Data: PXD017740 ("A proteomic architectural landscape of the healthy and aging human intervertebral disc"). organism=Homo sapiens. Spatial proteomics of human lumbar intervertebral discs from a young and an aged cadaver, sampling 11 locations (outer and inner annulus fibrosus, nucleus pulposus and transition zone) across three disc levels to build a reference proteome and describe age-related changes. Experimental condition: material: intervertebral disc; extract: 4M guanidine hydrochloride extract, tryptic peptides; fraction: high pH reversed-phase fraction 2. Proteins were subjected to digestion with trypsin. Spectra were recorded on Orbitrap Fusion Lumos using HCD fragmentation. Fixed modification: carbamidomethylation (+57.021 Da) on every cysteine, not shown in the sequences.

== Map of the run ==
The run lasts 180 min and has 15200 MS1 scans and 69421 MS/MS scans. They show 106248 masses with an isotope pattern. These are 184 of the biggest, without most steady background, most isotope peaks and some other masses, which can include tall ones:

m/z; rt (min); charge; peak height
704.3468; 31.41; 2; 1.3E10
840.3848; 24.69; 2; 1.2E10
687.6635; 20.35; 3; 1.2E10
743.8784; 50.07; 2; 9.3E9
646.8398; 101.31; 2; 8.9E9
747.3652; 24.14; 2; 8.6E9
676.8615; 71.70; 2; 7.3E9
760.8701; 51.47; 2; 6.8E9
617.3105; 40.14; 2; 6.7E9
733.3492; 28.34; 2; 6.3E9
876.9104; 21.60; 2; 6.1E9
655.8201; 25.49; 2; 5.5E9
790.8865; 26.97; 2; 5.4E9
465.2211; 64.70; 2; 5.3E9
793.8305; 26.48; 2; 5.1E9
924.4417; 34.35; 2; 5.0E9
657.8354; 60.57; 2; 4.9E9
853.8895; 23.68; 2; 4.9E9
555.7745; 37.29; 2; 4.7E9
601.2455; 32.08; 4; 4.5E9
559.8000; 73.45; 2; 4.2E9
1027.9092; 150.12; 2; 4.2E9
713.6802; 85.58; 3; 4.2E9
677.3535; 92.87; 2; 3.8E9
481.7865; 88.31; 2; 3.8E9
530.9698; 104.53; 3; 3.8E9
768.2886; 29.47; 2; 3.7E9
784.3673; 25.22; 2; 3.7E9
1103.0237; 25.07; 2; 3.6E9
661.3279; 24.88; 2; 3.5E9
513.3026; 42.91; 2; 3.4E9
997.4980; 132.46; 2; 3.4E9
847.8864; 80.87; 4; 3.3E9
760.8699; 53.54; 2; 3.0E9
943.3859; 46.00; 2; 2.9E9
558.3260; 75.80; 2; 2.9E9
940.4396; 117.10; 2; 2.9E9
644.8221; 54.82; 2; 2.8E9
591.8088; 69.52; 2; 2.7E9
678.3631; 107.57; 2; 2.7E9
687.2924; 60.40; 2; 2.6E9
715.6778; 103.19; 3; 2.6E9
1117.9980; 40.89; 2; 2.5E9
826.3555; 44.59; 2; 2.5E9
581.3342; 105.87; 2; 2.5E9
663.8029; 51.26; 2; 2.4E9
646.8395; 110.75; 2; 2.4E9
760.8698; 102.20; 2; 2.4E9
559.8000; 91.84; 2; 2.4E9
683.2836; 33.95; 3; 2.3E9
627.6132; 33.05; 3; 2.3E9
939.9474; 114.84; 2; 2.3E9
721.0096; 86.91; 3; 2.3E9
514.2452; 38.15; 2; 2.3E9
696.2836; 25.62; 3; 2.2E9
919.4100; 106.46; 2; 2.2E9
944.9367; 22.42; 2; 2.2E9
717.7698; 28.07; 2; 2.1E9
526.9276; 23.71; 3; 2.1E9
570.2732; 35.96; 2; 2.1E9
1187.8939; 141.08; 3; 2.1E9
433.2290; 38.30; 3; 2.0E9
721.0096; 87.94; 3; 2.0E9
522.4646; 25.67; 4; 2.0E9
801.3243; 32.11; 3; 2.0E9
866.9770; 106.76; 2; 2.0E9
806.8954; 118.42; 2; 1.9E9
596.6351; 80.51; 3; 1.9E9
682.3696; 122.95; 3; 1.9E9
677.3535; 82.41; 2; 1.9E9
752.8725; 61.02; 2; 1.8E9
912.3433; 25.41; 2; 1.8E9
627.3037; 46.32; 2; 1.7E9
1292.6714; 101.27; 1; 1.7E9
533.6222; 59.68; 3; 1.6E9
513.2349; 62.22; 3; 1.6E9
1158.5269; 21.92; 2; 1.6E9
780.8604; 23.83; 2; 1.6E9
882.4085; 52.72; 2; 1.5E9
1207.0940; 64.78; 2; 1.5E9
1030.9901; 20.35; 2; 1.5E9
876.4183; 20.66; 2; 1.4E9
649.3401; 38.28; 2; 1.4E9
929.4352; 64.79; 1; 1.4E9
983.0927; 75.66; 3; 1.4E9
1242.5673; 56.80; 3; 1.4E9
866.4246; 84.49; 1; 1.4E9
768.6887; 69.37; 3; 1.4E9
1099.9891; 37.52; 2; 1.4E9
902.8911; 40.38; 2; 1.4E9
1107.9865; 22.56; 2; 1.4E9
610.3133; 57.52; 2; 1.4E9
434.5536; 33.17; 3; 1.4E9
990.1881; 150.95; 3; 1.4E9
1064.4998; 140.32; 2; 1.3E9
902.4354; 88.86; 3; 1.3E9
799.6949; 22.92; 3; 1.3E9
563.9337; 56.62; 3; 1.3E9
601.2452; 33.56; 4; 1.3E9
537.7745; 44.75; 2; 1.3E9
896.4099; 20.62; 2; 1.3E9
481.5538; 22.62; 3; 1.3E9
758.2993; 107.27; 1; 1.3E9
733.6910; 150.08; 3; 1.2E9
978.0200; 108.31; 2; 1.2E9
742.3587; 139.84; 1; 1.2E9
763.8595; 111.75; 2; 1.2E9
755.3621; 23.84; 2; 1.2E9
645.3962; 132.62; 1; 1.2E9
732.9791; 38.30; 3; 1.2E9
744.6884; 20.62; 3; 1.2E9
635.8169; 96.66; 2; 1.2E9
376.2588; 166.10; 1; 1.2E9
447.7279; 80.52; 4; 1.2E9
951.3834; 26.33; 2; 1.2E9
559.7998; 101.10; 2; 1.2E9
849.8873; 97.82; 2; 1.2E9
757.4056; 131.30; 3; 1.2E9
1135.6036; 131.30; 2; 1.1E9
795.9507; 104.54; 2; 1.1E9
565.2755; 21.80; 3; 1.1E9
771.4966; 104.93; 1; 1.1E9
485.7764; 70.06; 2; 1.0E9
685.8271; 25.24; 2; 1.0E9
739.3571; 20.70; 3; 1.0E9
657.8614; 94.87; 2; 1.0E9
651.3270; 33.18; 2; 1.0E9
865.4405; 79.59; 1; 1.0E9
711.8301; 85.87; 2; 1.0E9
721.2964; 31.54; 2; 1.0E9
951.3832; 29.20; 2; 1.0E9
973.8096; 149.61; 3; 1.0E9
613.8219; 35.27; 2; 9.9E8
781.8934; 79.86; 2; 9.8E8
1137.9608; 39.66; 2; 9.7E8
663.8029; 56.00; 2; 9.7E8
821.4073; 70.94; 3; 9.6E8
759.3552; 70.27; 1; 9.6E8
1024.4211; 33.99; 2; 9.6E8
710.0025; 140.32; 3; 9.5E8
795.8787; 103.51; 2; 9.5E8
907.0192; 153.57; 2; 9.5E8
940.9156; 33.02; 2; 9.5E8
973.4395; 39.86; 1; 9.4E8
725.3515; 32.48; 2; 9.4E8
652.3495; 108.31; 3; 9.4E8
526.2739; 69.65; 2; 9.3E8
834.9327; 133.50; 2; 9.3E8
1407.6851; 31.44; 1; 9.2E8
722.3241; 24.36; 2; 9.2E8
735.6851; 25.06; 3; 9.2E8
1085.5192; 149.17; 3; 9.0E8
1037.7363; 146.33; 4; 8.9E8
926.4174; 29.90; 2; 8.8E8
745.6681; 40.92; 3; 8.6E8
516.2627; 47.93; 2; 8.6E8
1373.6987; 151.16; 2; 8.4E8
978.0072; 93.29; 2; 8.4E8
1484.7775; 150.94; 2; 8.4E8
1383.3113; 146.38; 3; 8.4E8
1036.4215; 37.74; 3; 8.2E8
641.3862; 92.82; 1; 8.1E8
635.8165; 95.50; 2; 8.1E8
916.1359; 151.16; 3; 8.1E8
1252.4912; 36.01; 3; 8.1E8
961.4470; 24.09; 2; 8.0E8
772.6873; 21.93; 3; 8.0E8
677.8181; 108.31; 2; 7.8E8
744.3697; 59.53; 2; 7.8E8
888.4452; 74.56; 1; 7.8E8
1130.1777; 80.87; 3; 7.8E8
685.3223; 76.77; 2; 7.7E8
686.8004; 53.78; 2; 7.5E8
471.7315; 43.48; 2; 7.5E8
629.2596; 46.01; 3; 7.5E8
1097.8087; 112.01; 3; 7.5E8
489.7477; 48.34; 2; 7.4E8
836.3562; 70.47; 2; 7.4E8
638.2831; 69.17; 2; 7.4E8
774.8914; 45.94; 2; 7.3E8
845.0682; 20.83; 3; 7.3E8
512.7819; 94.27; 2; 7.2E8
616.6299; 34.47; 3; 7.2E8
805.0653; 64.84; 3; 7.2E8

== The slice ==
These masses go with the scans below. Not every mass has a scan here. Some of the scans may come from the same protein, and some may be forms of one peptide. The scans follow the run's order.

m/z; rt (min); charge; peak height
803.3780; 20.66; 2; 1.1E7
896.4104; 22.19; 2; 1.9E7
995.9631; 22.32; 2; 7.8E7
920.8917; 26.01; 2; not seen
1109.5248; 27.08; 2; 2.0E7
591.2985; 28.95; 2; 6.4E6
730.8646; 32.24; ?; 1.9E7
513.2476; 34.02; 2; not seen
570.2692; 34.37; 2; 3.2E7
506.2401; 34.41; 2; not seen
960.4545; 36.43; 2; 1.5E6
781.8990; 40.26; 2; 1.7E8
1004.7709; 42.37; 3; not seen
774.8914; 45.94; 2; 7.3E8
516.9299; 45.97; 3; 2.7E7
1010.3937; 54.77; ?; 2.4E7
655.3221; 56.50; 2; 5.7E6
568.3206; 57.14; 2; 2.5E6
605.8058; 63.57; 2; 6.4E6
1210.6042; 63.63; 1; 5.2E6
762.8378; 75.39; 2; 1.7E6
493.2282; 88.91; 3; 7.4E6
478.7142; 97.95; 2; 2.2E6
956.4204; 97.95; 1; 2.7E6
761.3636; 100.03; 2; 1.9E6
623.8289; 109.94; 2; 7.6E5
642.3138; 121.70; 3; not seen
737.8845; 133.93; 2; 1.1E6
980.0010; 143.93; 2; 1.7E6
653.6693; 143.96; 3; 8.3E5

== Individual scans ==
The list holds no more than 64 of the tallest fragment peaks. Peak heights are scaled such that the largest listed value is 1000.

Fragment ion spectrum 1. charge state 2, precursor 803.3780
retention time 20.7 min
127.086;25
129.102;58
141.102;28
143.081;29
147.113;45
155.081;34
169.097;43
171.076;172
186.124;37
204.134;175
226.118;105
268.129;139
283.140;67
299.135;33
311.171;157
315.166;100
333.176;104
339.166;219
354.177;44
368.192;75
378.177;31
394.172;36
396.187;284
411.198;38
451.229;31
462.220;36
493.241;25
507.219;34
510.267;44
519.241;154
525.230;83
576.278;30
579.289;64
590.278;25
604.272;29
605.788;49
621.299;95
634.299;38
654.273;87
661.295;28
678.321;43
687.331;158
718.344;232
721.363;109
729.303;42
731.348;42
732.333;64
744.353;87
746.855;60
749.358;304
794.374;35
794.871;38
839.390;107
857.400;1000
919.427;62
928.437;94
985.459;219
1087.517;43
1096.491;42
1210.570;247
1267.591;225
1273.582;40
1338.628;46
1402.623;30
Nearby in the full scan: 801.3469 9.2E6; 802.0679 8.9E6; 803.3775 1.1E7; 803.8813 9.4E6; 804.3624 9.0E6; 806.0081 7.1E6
Top hit: PGSAGPQGPPGPSGEEGK (probable)
Annotation:
ion	m/z
y(9)	857.40
b(9)	749.36
int PGPSG	396.19
int PGPS	339.17
y(2)	204.13
y(5)	519.24
a(9)	721.36
y(9)-H2O	839.39
int AGP	226.12
y(3)	333.18
y(3)-H2O	315.17
int PGPSGE	525.23
int GPQ	283.14
b(9)-NH3	732.33
y(1)-H2O	129.10
y(1)	147.11
int AGPQ	354.18
b(13)	1087.52
b(9)-H2O	731.35
b(15)	1273.58
b(8)-H2O	634.30
precursor-NH3++	794.87
y(2)-H2O	186.12
y(4)	462.22
precursor-H2O++	794.37
b(2)	155.08
int GPSG	299.14
b(16)	1402.62
a(2)	127.09
int PPGPSG	493.24

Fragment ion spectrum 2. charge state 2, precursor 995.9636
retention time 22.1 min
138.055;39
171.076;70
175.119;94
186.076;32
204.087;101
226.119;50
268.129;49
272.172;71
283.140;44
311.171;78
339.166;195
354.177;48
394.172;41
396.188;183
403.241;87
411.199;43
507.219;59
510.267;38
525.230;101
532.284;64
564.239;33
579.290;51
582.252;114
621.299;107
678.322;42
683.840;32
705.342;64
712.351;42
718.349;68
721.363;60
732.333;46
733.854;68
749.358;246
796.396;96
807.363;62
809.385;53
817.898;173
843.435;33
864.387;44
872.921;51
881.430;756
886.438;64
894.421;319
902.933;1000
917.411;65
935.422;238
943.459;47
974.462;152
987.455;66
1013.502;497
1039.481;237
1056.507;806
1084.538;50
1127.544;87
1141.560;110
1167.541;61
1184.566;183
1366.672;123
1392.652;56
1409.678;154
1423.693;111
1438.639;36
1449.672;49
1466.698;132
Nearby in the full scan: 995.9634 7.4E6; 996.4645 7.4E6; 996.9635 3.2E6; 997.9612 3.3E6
Top hit: GEPGSAGPQGPPGPSGEEGK(carb)R (uncertain)
Annotation:
ion	m/z
y(19)++	902.93
y(10)	1056.51
y(19)-NH3++	894.42
b(11)	935.42
y(10)-NH3	1039.48
int PGPS	339.17
int PGPSG	396.19
int PGPSGE	525.23
y(1)	175.12
y(3)	403.24
y(6)	718.35
precursor-NH3++	987.46
b(11)-H2O	917.41
y(4)	532.28
int AGP	226.12
int AGPQ	354.18
int GPQ	283.14

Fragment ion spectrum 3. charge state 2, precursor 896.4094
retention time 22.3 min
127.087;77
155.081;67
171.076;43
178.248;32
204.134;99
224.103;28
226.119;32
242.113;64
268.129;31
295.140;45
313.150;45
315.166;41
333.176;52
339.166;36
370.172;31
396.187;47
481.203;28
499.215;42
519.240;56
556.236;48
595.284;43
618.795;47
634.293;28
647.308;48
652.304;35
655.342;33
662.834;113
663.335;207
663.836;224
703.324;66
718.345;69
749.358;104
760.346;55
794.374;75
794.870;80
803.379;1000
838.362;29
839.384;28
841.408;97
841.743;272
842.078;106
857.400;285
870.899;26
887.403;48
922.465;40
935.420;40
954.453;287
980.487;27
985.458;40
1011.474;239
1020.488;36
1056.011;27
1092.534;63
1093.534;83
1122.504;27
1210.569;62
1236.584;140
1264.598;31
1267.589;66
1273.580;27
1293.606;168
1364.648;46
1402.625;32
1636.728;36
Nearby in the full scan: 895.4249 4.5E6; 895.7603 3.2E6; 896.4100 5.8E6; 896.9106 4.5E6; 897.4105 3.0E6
Relative to scan 1, the neutral mass is about 186.06 Da heavier. The peaks in common include scan 1's y(2), y(3), y(5) and y(9). Shifted by that mass: that scan's b(9) to 935.42 (b(11) here), b(13) to 1273.58 (b(15) here).
Top hit: GEPGSAGPQGPPGPSGEEGK (secure)
Annotation:
ion	m/z
y(18)++	803.38
y(10)	954.45
y(9)	857.40
y(11)	1011.47
y(14)	1293.61
y(13)	1236.58
y(2)	204.13
y(18)-NH3++	794.87
int PG-CO	127.09
y(18)-H2O++	794.37
int PG	155.08
y(7)	703.32
int PGS	242.11
y(5)	519.24
y(8)	760.35
y(3)	333.18
y(14)++	647.31
precursor-H2O++	887.40
b(7)	556.24
int PGPSG	396.19
y(13)++	618.80
y(15)	1364.65
int PGSA	313.15
b(6)	499.22
y(3)-H2O	315.17
b(11)	935.42
int PGPS	339.17
int PQ	226.12
int PGSAG	370.17
b(10)	838.36
b(6)-H2O	481.20
y(9)-H2O	839.38
int PGS-H2O	224.10
y(12)-NH3	1122.50
b(15)	1273.58

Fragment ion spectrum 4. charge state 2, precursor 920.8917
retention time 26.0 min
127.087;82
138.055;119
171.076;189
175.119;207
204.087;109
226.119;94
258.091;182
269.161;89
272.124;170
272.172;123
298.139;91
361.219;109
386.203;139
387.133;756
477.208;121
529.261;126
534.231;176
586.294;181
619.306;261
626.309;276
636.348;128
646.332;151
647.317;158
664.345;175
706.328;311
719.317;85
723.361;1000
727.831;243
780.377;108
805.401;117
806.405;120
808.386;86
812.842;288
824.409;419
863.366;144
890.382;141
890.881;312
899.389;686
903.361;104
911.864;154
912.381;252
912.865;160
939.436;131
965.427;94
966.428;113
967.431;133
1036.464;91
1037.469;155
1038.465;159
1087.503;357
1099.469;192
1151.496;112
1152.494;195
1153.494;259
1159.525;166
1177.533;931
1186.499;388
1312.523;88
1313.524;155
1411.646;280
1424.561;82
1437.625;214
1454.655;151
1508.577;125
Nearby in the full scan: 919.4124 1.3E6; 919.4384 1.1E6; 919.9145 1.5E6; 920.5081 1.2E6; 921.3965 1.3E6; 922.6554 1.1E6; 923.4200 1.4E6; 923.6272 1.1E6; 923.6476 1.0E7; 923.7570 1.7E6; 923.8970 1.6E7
Top hit: CPEPK(carb)SCDTPPPCPR (probable)
Annotation:
ion	m/z
y(6)	723.36
b(3)	387.13
y(7)	824.41
y(10)	1186.50
y(6)-NH3	706.33
y(5)	626.31
precursor-NH3++	912.38
y(12)++	727.83
y(12)-NH3	1437.63
y(1)	175.12
y(9)	1099.47
b(2)	258.09
y(12)	1454.66
y(8)	939.44
y(4)	529.26
y(2)	272.17
y(7)-H2O	806.41
b(11)	1312.52
y(12)-NH3++	719.32

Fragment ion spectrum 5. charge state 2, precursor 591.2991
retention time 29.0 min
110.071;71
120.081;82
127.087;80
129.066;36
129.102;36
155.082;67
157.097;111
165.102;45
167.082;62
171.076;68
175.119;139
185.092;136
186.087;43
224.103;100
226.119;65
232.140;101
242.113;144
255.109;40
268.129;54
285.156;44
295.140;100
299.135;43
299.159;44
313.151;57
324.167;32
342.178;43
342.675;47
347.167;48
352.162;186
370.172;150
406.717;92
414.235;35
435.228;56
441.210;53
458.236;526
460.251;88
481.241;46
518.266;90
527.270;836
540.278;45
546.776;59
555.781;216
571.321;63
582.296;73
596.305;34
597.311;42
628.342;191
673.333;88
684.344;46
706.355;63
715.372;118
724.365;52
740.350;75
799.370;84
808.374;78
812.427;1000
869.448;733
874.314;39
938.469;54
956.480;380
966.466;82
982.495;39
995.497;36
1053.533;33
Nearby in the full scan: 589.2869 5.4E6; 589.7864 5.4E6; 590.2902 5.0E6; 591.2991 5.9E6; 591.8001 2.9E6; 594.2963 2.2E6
Top hit: AGPSGPSGLPGER (secure)
Annotation:
ion	m/z
y(8)	812.43
y(11)++	527.27
y(9)	869.45
y(4)	458.24
y(10)	956.48
y(12)++	555.78
y(6)	628.34
b(5)-H2O	352.16
b(5)	370.17
int GPS	242.11
y(1)	175.12
int PS	185.09
y(7)	715.37
int PS-CO	157.10
int GPS-H2O	224.10
b(4)-H2O	295.14
y(8)++	406.72
y(11)-H2O++	518.27
int GP-CO	127.09
precursor-H2O++	582.30
int GP	155.08
b(3)	226.12
b(9)-H2O	706.36
y(5)	571.32
int PS-H2O	167.08
y(12)-H2O++	546.78
b(4)	313.15
y(9)++	435.23
y(10)-H2O	938.47
y(4)-NH3	441.21
b(9)	724.37
a(4)	285.16
a(5)	342.18
int GPSG	299.14
b(2)	129.07
y(11)	1053.53

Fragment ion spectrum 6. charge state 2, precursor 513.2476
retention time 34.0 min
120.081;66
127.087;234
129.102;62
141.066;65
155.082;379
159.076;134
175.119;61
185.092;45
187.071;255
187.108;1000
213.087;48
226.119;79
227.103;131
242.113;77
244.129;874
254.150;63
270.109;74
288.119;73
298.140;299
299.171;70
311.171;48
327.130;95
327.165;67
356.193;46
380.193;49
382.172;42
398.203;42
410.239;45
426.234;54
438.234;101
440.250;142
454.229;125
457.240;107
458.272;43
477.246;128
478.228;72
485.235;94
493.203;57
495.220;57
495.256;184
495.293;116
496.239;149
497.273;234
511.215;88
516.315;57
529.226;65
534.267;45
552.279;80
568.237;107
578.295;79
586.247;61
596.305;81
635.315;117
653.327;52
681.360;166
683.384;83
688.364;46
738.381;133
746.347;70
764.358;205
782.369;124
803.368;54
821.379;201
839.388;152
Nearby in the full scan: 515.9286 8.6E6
Top hit: GETGPSGPVGPA (secure)
Annotation:
ion	m/z
y(2)	187.11
y(3)	244.13
int GP	155.08
b(2)	187.07
int GP-CO	127.09
y(6)	497.27
b(9)-H2O	764.36
b(10)-H2O	821.38
int PSGPVG	495.26
y(8)	681.36
b(10)	839.39
y(5)	440.25
a(2)	159.08
y(9)	738.38
b(9)	782.37
b(7)-H2O	568.24
int PSGPV	438.23
b(4)-H2O	327.13
b(6)-H2O	511.22
y(3)-H2O	226.12
int GPS	242.11
b(3)-H2O	270.11
b(3)	288.12
b(6)	529.23
int GPV	254.15
b(7)	586.25
int GPVG	311.17
int PS	185.09

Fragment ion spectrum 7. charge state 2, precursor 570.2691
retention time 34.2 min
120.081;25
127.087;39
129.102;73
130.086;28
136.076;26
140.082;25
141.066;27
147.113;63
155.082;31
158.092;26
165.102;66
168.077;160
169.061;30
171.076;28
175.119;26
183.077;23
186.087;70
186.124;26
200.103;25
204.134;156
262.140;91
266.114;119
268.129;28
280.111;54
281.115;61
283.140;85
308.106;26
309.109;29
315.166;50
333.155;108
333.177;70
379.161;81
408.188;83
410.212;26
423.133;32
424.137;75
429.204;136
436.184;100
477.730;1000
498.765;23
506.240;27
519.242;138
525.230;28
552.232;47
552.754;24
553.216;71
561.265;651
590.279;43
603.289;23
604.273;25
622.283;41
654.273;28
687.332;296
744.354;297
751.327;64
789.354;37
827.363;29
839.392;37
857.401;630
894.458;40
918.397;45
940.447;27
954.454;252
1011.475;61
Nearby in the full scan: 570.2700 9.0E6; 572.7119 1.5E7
Compared with scan 1, the neutral mass is about 466.22 Da lighter. The peaks in common include that scan's y(1), y(2), y(3), y(5) and y(9). Moved by the same mass: scan 1's b(9) to 283.14 (b(3) here).
Top hit: QGPPGPSGEEGK (secure)
Annotation:
ion	m/z
y(10)++	477.73
precursor-H2O++	561.27
y(9)	857.40
y(10)	954.45
b(2)-H2O	168.08
y(2)	204.13
y(5)	519.24
y(9)++	429.20
b(3)-NH3	266.11
b(3)	283.14
y(1)-H2O	129.10
b(2)	186.09
y(3)	333.18
y(1)	147.11
y(11)	1011.48
y(3)-H2O	315.17
b(10)-H2O	918.40
int GP-CO	127.09
b(9)-H2O	789.35
y(9)-H2O	839.39
int GP	155.08
b(2)-NH3	169.06
int PGPSGE	525.23
y(1)-NH3	130.09
y(11)++	506.24
y(2)-H2O	186.12
a(2)	158.09
b(7)-NH3	604.27
b(7)-H2O	603.29

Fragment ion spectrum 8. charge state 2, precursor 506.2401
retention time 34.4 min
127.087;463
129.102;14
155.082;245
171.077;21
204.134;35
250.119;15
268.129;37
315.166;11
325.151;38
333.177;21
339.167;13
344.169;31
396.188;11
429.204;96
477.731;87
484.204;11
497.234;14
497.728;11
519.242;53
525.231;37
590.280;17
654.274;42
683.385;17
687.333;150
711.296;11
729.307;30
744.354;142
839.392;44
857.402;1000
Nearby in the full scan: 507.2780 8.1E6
Against scan 7, this peptide measures about 128.06 Da lighter. Shared peaks include scan 7's y(2), y(3), y(5), y(9), y(9)++ and y(10)++. Shifted by that mass: scan 7's b(3) to 155.08 (b(2) here).
Top hit: GPPGPSGEEGK (secure)
Annotation:
ion	m/z
y(9)	857.40
a(2)	127.09
b(2)	155.08
y(9)++	429.20
y(10)++	477.73
y(5)	519.24
y(9)-H2O	839.39
int PGPSGE	525.23
y(2)	204.13
y(3)	333.18
y(1)-H2O	129.10
precursor-H2O++	497.23
int PGPS	339.17
y(3)-H2O	315.17
int PGPSG	396.19
precursor-NH3++	497.73

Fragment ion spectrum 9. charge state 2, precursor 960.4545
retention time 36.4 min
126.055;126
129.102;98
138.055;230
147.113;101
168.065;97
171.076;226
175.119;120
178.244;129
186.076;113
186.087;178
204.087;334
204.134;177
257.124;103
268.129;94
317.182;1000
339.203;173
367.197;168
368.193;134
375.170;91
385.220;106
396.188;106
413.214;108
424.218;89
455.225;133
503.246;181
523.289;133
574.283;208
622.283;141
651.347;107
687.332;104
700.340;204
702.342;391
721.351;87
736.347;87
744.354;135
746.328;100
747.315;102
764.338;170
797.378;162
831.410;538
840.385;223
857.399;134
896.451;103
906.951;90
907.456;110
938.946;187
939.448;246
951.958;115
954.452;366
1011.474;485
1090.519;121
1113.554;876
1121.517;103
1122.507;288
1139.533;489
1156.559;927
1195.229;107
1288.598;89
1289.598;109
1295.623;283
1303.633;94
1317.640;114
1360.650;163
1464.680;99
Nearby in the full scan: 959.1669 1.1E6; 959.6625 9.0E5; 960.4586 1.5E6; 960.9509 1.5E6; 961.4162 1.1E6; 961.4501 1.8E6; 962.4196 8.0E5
Relative to scan 3, this peptide measures about 128.09 Da heavier. Shared peaks include that scan's y(2), y(9), y(10) and y(11).
Top hit: KGEPGSAGPQGPPGPSGEEGK (favoured)
Annotation:
ion	m/z
y(12)	1139.53
y(11)	1011.47
y(10)	954.45
y(12)-NH3	1122.51
y(2)	204.13
y(9)	857.40
b(10)++	455.23
int PGPSG	396.19
y(12)-H2O	1121.52
y(1)	147.11
y(1)-H2O	129.10

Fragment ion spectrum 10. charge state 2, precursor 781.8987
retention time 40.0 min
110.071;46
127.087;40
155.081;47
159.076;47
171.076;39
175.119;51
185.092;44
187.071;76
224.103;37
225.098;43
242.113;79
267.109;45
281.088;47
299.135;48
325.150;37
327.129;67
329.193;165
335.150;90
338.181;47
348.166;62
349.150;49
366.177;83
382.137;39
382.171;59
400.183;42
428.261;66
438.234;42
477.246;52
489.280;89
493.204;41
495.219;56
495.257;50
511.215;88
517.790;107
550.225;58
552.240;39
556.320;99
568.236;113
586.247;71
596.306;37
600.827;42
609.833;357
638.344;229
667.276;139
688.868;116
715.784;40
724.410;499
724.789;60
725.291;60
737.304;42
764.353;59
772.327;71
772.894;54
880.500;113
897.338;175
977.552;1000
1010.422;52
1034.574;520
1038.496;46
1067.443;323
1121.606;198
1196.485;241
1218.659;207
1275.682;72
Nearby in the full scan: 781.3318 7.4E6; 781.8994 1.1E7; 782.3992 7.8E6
Against scan 6, this peptide measures about 537.30 Da heavier. The peaks in common include scan 6's b(2) and b(7). Shifted by that mass: that scan's y(2) to 724.41 (y(8) here), y(5) to 977.55 (y(11) here), y(6) to 1034.57 (y(12) here), y(8) to 1218.66 (y(14) here), y(9) to 1275.68 (y(15) here).
Top hit: GETGPSGPVGPAGAVGPR (secure)
Annotation:
ion	m/z
y(11)	977.55
y(12)	1034.57
y(8)	724.41
y(14)++	609.83
y(15)++	638.34
y(14)	1218.66
y(13)	1121.61
y(3)	329.19
y(16)++	688.87
y(10)	880.50
b(7)-H2O	568.24
y(12)++	517.79
y(6)	556.32
y(11)++	489.28
b(6)-H2O	511.22
int GPS	242.11
b(2)	187.07
y(15)	1275.68
b(7)	586.25
b(4)-H2O	327.13
y(4)	428.26
b(9)-H2O	764.35
precursor-H2O++	772.89
y(1)	175.12
int PSGPVG	495.26
int GPSG	299.14
a(2)	159.08
int GP	155.08
int PS	185.09
int PSGPV	438.23
y(14)-H2O++	600.83
int GP-CO	127.09
int GPS-H2O	224.10

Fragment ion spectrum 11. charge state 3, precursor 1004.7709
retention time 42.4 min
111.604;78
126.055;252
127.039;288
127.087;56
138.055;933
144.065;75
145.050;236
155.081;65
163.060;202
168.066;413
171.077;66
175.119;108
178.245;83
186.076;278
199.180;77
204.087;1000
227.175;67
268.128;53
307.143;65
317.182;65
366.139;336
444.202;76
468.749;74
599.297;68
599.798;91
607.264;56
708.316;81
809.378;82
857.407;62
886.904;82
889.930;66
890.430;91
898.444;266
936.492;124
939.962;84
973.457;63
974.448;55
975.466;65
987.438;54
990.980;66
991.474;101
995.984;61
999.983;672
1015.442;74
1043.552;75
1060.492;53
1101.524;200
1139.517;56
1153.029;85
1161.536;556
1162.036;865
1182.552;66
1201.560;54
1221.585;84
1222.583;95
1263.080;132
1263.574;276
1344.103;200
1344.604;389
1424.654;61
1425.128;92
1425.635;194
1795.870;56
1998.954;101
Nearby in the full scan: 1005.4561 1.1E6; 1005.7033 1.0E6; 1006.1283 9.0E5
Top hit: LLANYASQN(HexNAc2Hex5)ITYHCK (probable)
Annotation:
ion	m/z
ox HexNAc	204.09
ox HexNAc fragment	138.06
Y1++	999.98
ox HexNAc-2H2O	168.07
Y5++	1344.60
ox HexHexNAc	366.14
ox HexNAc-H2O	186.08
Y4++	1263.57
Y0++	898.44
Y2++	1101.52
Y1	1998.95
y(5)	708.32
a(2)	199.18
y(3)	444.20
ox HexNAc fragment	144.07
Y0+++	599.30
b(2)	227.18
Y3++	1182.55
y(2)	307.14
Y0	1795.87
y(4)	607.26

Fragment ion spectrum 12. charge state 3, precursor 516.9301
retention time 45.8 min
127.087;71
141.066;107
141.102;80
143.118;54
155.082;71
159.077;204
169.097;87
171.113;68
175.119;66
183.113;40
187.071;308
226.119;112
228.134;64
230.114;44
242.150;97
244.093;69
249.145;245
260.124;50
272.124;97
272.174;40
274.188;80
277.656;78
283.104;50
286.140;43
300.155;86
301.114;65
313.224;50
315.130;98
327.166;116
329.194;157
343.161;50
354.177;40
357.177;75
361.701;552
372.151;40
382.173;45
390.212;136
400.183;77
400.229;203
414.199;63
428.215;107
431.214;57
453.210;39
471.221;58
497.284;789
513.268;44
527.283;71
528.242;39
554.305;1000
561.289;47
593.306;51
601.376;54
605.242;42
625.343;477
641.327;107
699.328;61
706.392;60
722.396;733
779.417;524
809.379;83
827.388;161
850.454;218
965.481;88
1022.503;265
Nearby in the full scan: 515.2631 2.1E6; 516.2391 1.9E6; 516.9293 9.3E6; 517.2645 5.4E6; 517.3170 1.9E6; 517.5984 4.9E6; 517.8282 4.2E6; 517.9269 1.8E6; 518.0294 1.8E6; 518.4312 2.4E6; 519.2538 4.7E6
Top hit: GEIGAVGN(deam)AGPAGPAGPR (secure)
Annotation:
ion	m/z
y(6)	554.31
y(5)	497.28
y(8)	722.40
y(8)++	361.70
y(9)	779.42
y(7)	625.34
b(2)	187.07
y(12)	1022.50
y(5)++	249.15
y(10)	850.45
a(2)	159.08
y(4)	400.23
b(10)	827.39
y(3)	329.19
y(9)++	390.21
int AGP	226.12
b(5)	428.22
int IGA	242.15
int VGN(deam)	272.12
y(11)	965.48
int PA	169.10
b(3)	300.16
b(10)-H2O	809.38
int PA-CO	141.10
y(6)++	277.66
b(4)	357.18
int GP	155.08
int GP-CO	127.09
b(6)	527.28
int GN(deam)A	244.09
int IG	171.11
y(1)	175.12
int GN(deam)AG	301.11
int GAV	228.13
b(8)	699.33
int IG-CO	143.12
int AVGN(deam)	343.16
y(13)++	561.29
y(2)	272.17

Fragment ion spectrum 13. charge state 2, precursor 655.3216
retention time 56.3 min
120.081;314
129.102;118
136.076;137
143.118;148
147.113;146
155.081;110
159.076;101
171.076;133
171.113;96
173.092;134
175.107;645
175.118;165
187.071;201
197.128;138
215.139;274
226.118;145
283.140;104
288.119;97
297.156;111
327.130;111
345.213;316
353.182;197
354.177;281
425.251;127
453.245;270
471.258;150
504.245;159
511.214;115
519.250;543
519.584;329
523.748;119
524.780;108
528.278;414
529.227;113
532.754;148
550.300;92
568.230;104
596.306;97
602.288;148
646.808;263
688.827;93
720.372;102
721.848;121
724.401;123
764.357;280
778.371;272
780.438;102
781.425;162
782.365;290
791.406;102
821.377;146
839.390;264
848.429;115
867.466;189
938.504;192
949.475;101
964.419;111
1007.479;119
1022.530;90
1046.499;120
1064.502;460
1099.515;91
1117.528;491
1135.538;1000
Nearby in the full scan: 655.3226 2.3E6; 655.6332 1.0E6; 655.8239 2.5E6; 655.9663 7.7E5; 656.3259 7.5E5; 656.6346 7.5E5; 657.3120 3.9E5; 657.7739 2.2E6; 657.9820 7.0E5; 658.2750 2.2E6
Compared with scan 10, the neutral mass is about 253.15 Da lighter. Recurring here: scan 10's b(2). Shifted by that mass: scan 10's y(4) to 175.11 (y(2) here), y(8) to 471.26 (y(6) here), y(11) to 724.40 (y(9) here), y(12) to 781.43 (y(10) here), y(15) to 1022.53 (y(13) here).
Top hit: GETGPSGPVGPAGAVG (secure)
Annotation:
ion	m/z
b(14)	1135.54
y(2)	175.11
b(14)-H2O	1117.53
b(13)	1064.50
y(7)	528.28
b(9)	782.37
b(9)-H2O	764.36
b(10)	839.39
precursor-NH3++	646.81
b(2)	187.07
y(10)	781.43
y(6)	471.26
int AV-CO	143.12
b(10)-H2O	821.38
int GPA	226.12
int PV	197.13
y(9)	724.40
b(13)-H2O	1046.50
b(12)	1007.48
b(6)-H2O	511.21
b(6)	529.23
int PAGA	297.16
b(4)-H2O	327.13
int GP	155.08
int GPAG	283.14
b(7)-H2O	568.23
a(2)	159.08
b(3)	288.12
int AV	171.11
y(13)	1022.53

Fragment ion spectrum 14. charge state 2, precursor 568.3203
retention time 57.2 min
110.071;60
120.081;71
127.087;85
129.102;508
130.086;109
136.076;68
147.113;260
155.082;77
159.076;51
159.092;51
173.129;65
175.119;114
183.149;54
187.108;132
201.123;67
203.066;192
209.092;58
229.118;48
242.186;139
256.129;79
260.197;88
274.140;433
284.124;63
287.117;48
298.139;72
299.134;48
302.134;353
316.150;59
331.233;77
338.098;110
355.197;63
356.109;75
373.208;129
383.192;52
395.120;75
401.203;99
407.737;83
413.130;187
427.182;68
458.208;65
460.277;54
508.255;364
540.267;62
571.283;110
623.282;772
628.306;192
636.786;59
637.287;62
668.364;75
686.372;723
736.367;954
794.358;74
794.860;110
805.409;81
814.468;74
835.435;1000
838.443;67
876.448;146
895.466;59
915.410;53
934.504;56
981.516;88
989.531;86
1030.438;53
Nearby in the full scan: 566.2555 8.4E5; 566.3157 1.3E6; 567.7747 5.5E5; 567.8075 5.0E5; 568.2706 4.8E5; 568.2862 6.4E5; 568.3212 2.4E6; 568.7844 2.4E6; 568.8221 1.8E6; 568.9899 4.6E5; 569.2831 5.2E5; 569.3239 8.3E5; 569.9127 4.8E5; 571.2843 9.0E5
Top hit: (pyro)-QPIKPEEALK (secure)
Annotation:
ion	m/z
y(6)	686.37
y(1)-H2O	129.10
y(1)	147.11
b(8)	876.45
y(2)-H2O	242.19
y(1)-NH3	130.09
y(2)	260.20
b(9)	989.53
y(7)++	407.74
b(7)	805.41
y(3)	331.23
y(6)-H2O	668.36
y(7)	814.47
b(2)	209.09
y(4)	460.28

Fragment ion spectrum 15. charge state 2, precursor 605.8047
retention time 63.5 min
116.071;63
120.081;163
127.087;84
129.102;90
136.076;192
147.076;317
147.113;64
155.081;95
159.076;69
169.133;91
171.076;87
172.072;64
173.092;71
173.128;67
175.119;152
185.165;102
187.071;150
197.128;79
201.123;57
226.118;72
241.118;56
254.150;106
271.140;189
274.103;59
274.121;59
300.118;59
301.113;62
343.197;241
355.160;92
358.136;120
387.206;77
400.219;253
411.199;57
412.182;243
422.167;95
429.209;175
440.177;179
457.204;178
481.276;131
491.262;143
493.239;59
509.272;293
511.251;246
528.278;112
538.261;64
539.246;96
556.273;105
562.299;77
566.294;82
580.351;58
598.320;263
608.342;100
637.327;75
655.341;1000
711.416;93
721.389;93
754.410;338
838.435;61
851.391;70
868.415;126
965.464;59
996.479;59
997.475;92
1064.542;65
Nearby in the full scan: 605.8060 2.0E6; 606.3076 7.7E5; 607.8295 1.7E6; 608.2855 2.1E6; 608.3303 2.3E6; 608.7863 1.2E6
Top hit: GENGVVGPTGPVGA (secure)
Annotation:
ion	m/z
y(8)	655.34
y(9)	754.41
y(2)	147.08
int PTGPVG	509.27
y(7)	598.32
y(5)	400.22
y(4)	343.20
int NGV	271.14
b(5)-NH3	440.18
b(5)	457.20
a(5)	429.21
b(2)	187.07
b(10)	868.42
b(4)	358.14
a(6)	528.28
int VGP	254.15
b(6)	556.27
b(6)-NH3	539.25
int GP	155.08
int PV-CO	169.13
int GP-CO	127.09
int PV	197.13
y(8)-H2O	637.33
b(10)-NH3	851.39
a(2)	159.08
b(12)	1064.54
int NG	172.07
b(6)-H2O	538.26
b(3)	301.11
b(11)	965.46

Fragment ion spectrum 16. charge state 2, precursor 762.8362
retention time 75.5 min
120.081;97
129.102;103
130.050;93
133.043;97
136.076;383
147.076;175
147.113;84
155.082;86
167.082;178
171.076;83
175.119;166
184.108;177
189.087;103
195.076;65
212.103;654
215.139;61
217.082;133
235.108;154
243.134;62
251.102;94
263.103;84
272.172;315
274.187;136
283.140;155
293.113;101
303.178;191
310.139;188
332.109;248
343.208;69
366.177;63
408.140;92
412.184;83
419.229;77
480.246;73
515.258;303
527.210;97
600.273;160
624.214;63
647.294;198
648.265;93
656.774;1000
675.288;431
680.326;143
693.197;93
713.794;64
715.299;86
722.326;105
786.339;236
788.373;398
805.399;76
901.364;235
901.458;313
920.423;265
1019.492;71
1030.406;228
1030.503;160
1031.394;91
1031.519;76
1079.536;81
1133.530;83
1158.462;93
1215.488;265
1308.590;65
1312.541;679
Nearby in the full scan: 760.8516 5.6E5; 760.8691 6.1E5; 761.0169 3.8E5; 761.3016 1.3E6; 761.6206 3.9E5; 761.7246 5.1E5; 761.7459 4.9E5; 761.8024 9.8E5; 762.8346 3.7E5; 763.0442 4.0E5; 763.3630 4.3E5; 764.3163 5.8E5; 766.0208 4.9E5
Top hit: DFENVDNSNFAPR (secure)
Annotation:
ion	m/z
y(7)-NH3	788.37
y(2)	272.17
y(8)	920.42
y(1)	175.12
a(2)	235.11
imm(F)	120.08
b(2)	263.10
y(10)	1133.53
y(7)	805.40
y(9)	1019.49
y(3)	343.21

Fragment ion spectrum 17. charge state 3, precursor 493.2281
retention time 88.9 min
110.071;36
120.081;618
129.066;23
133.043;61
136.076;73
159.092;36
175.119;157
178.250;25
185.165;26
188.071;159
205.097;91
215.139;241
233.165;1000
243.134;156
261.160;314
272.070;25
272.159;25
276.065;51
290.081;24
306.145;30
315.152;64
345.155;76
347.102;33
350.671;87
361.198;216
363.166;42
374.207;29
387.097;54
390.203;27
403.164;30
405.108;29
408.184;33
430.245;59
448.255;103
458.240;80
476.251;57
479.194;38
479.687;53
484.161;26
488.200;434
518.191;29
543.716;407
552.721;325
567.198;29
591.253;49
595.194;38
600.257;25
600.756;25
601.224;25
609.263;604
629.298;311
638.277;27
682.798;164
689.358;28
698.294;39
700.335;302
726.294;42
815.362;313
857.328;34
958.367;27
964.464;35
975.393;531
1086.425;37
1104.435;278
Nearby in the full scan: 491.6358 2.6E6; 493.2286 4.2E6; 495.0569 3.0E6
Top hit: LFLECDAHMWR (secure)
Annotation:
ion	m/z
a(2)	233.17
imm(F)	120.08
y(9)++	609.26
y(7)	975.39
y(7)++	488.20
y(8)-H2O++	543.72
y(8)++	552.72
b(2)	261.16
y(6)	815.36
y(4)	629.30
y(5)	700.34
y(8)	1104.44
int LE-CO	215.14
y(2)	361.20
y(10)++	682.80
y(1)	175.12
int LE	243.13
y(5)++	350.67
y(4)++	315.15
imm(C(cam))	133.04
int ECD-H2O	387.10
y(7)-NH3++	479.69
int CD	276.07
y(7)-H2O++	479.19
y(8)-H2O	1086.43
imm(H)	110.07
imm(W)	159.09
int CDA	347.10
y(6)++	408.18
int LEC	403.16
int ECD	405.11
int LECD	518.19
int FLE	390.20
y(7)-NH3	958.37
int CDAH	484.16
int EC-H2O	272.07
y(9)-NH3++	600.76
y(9)-H2O++	600.26
int EC	290.08

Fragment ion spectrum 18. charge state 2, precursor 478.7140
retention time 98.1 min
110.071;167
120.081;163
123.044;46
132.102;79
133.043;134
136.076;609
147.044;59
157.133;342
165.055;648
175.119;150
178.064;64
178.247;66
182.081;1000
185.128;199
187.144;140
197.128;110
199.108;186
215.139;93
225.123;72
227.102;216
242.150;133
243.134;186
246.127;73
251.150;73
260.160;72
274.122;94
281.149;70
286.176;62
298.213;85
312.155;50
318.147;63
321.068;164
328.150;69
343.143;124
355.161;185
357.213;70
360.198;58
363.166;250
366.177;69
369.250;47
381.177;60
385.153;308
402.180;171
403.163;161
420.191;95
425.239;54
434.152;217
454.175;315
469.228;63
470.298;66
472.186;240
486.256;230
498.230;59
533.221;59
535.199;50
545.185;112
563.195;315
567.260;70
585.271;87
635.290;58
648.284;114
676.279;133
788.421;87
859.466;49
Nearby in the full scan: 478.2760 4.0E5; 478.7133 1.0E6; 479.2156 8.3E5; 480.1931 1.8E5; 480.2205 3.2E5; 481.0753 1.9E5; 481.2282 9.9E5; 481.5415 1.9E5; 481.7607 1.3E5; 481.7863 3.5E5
Top hit: ELCCLVY (secure)
Annotation:
ion	m/z
y(1)	182.08
imm(Y)	136.08
b(4)	563.20
b(3)-H2O	385.15
int LCC	434.15
b(2)	243.13
b(3)	403.16
imm(C(cam))	133.04
b(5)	676.28
a(5)	648.28
b(4)-H2O	545.19
a(2)	215.14
b(2)-H2O	225.12
y(2)	281.15
int CCLV	533.22
a(4)	535.20

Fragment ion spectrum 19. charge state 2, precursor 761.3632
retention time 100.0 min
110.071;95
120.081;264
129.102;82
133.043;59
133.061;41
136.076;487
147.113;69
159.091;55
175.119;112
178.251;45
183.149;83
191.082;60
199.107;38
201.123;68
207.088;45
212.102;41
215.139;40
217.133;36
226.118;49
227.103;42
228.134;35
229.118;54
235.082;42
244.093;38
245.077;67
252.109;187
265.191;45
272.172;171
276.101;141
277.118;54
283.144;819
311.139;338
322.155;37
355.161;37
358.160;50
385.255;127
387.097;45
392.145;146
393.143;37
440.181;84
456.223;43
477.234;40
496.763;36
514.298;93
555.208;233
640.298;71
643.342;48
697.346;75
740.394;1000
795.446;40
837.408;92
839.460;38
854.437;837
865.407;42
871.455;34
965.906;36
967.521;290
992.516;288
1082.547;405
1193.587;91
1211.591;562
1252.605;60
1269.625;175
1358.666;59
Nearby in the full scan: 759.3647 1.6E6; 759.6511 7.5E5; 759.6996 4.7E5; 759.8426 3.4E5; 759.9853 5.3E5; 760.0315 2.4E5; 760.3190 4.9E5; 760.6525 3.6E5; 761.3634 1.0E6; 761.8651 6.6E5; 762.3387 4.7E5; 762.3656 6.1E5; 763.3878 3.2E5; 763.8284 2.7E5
Top hit: YFEDINPEELPR (secure)
Annotation:
ion	m/z
y(6)	740.39
y(7)	854.44
a(2)	283.14
y(10)	1211.59
imm(Y)	136.08
y(9)	1082.55
b(2)	311.14
y(8)	967.52
imm(F)	120.08
b(4)	555.21
y(2)	272.17
int FED	392.15
y(3)	385.26
y(1)	175.12
y(4)	514.30
y(7)-NH3	837.41
y(10)-H2O	1193.59
b(3)	440.18
int DI-CO	201.12
int ED	245.08
y(11)	1358.67
int DI	229.12
int FE	277.12
int EDI	358.16
y(5)	643.34
int PE	227.10
int NP	212.10
int PE-CO	199.11
int IN	228.13

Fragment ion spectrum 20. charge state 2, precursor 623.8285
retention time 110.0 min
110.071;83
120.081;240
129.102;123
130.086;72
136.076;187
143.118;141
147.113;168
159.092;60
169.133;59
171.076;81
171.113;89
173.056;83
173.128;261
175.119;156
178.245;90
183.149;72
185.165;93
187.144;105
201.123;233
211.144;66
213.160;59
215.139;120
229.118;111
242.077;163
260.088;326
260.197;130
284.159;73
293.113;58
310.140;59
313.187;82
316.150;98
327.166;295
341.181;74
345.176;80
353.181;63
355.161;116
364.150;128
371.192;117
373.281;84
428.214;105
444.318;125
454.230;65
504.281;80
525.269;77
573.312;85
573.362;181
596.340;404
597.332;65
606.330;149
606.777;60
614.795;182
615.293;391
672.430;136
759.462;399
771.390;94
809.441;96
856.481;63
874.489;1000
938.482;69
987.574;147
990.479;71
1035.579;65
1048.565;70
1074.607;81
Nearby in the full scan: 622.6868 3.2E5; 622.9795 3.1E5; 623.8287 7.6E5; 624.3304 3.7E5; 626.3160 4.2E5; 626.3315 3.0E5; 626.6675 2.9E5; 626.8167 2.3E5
Top hit: GDSLDSVEALIK (uncertain) or GDSLDSVEALLK (uncertain)
The I/L forms fit the peaks equally well.
Annotation, taking the likeliest candidate:
ion	m/z
y(8)	874.49
y(7)	759.46
b(3)	260.09
y(5)	573.36
y(1)	147.11
b(3)-H2O	242.08
y(9)	987.57
y(6)	672.43
y(2)	260.20
y(4)	444.32
y(1)-H2O	129.10
b(4)-H2O	355.16
int DSL	316.15
y(3)	373.28
b(2)	173.06
y(10)	1074.61
y(1)-NH3	130.09
y(8)-H2O	856.48

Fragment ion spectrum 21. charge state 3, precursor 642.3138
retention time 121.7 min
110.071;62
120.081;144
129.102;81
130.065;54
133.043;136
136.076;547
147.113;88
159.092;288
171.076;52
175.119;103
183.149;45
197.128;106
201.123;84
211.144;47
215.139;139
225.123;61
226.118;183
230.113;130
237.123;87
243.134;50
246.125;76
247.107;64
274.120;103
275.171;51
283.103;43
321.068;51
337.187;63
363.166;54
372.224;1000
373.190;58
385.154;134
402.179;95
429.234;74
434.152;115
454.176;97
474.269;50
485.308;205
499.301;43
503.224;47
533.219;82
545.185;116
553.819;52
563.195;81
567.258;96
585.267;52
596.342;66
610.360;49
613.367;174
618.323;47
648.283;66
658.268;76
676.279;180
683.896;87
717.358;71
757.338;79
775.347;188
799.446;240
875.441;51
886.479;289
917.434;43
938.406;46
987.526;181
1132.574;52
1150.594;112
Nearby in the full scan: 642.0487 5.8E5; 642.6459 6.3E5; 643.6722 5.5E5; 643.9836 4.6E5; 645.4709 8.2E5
Relative to scan 18, this peptide measures about 968.51 Da heavier. Recurring here: that scan's b(2), b(4) and b(5). Moved by the same mass: scan 18's y(1) to 1150.59 (y(9) here).
Top hit: ELCCLVYTSWQIPQK (secure)
Annotation:
ion	m/z
y(3)	372.22
imm(Y)	136.08
y(7)	886.48
imm(W)	159.09
y(6)	799.45
y(4)	485.31
b(6)	775.35
int PQ	226.12
y(8)	987.53
b(5)	676.28
y(5)	613.37
a(2)	215.14
imm(C(cam))	133.04
b(3)-H2O	385.15
b(4)-H2O	545.19
int LCC	434.15
y(9)	1150.59
int LC	274.12
int SWQ	402.18
y(1)	147.11
int CCLV	533.22
b(4)	563.20
y(1)-H2O	129.10
b(6)-H2O	757.34
int LC-CO	246.13
b(5)-H2O	658.27
a(5)	648.28
y(5)-NH3	596.34
b(2)-H2O	225.12
int CLV	373.19
y(9)-H2O	1132.57
int CC	321.07
y(2)	275.17
b(2)	243.13
int TSWQ	503.22
int IP	211.14
b(7)	938.41
int IP-CO	183.15

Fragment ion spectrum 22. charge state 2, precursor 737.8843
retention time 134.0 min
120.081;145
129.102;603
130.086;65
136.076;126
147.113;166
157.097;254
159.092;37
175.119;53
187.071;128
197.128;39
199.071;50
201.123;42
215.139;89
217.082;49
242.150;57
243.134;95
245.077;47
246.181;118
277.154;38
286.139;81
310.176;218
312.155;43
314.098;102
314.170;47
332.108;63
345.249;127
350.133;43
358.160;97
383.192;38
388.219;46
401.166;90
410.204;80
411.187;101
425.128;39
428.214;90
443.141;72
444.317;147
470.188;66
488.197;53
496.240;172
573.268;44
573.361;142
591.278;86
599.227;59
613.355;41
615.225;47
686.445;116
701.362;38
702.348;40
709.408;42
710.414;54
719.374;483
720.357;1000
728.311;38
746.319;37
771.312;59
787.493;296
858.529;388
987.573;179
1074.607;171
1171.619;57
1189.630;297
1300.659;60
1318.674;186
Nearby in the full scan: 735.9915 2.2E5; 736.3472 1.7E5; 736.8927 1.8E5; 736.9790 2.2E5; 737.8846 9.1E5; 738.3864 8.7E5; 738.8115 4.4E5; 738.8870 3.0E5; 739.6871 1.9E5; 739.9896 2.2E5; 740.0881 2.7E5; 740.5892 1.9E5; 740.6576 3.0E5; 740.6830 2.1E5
Top hit: DLGDSLDSVEALLK (probable)
Annotation:
ion	m/z
y(1)-H2O	129.10
y(11)	1189.63
y(9)	987.57
y(10)	1074.61
y(1)	147.11
y(4)	444.32
y(5)	573.36
b(4)	401.17
b(3)	286.14
b(5)-H2O	470.19
y(1)-NH3	130.09
y(11)-H2O	1171.62
b(5)	488.20
a(2)	201.12

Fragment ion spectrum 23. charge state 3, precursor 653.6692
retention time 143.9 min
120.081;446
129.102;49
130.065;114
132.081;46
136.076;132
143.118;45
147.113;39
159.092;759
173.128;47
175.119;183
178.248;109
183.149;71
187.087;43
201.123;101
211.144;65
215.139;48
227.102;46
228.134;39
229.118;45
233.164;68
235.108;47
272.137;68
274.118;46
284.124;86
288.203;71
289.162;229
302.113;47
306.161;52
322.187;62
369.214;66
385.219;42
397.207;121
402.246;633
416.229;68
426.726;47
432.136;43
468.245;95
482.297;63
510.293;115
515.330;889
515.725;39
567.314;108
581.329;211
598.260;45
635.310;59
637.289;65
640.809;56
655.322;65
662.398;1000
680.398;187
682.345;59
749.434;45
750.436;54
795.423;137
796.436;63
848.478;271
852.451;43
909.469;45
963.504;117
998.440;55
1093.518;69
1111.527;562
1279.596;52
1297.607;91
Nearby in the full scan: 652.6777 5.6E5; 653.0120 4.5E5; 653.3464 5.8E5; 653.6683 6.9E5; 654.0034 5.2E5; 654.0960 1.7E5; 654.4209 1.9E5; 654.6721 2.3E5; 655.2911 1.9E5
Top hit: IPEGIAVDGGSDWFLLNR (secure)
Annotation:
ion	m/z
y(5)	662.40
y(4)	515.33
imm(W)	159.09
y(3)	402.25
b(12)	1111.53
imm(F)	120.08
y(6)	848.48
y(2)	289.16
b(6)	581.33
b(7)	680.40
y(1)	175.12
b(8)	795.42
b(4)	397.21
y(7)	963.50
b(5)	510.29
int PEGIAV	567.31
int PEGIA	468.25
b(13)	1297.61
int PEG	284.12
a(2)	183.15
b(12)-H2O	1093.52
y(2)-NH3	272.14
y(6)-NH3++	416.23
a(4)	369.21
b(2)	211.14
a(5)	482.30
y(11)	1279.60
int DW	302.11
int DW-CO	274.12
int PE	227.10
b(10)	909.47
b(9)	852.45
y(3)-NH3	385.22
int LN	228.13

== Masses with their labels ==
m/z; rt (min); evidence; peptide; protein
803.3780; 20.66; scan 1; PGSAGPQGPPGPSGEEGK; COL1A2
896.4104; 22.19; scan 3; GEPGSAGPQGPPGPSGEEGK; COL1A2
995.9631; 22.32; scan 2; GEPGSAGPQGPPGPSGEEGK(carb)R (only a guess); COL1A2, if the peptide is right
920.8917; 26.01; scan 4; CPEPK(carb)SCDTPPPCPR; IGHG3
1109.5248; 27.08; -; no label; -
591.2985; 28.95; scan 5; AGPSGPSGLPGER; COL1A2
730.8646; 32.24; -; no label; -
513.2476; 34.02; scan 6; GETGPSGPVGPA; COL1A2
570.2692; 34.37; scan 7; QGPPGPSGEEGK; COL1A2
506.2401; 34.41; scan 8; GPPGPSGEEGK; COL1A2
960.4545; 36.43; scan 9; KGEPGSAGPQGPPGPSGEEGK (uncertain); COL1A2, if the peptide is right
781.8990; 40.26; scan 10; GETGPSGPVGPAGAVGPR; COL1A2
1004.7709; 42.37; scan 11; LLANYASQN(HexNAc2Hex5)ITYHCK; COL1A2
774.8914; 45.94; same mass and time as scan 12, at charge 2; GEIGAVGN(deam)AGPAGPAGPR; COL1A2
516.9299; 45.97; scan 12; GEIGAVGN(deam)AGPAGPAGPR; COL1A2
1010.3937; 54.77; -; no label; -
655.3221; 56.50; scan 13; GETGPSGPVGPAGAVG; COL1A2
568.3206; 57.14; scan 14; (pyro)-QPIKPEEALK; XYLT1
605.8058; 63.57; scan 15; GENGVVGPTGPVGA; COL1A2
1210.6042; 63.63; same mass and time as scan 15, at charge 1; GENGVVGPTGPVGA; COL1A2
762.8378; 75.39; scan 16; DFENVDNSNFAPR; XYLT1
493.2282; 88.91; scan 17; LFLECDAHMWR; XYLT1
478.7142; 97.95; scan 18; ELCCLVY; CCL18
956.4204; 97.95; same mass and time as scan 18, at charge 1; ELCCLVY; CCL18
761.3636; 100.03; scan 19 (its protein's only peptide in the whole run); YFEDINPEELPR; A4GALT (rests on one peptide)
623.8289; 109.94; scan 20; GDSLDSVEALIK (I or L uncertain); SPTAN1
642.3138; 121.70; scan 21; ELCCLVYTSWQIPQK; CCL18
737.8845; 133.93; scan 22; DLGDSLDSVEALLK; SPTAN1
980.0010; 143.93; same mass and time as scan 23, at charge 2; IPEGIAVDGGSDWFLLNR; XYLT1
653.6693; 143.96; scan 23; IPEGIAVDGGSDWFLLNR; XYLT1

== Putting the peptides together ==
- Scans 1, 3, 5, 6, 7, 8, 10, 11, 12, 13 and 15: 11 peptides of Collagen alpha-2(I) chain (COL1A2, P08123). These scans cover residues 265-282, 361-380, 633-645, 748-761, 979-996 and 1259-1273 of its 1366 residues. Scans 2 and 9 may belong here too.
- Scans 14, 16, 17 and 23: 4 peptides of Xylosyltransferase 1 (XYLT1, Q86Y38). These scans cover residues 159-171, 467-477, 483-500 and 848-857 of its 959 residues.
- Scans 18 and 21: 2 peptides of C-C motif chemokine 18 (CCL18, P55774). These scans cover residues 28-42 of its 89 residues.
- Scans 20 and 22: 2 peptides of Spectrin alpha chain, non-erythrocytic 1 (SPTAN1, Q13813). These scans cover residues 494-507 of its 2472 residues.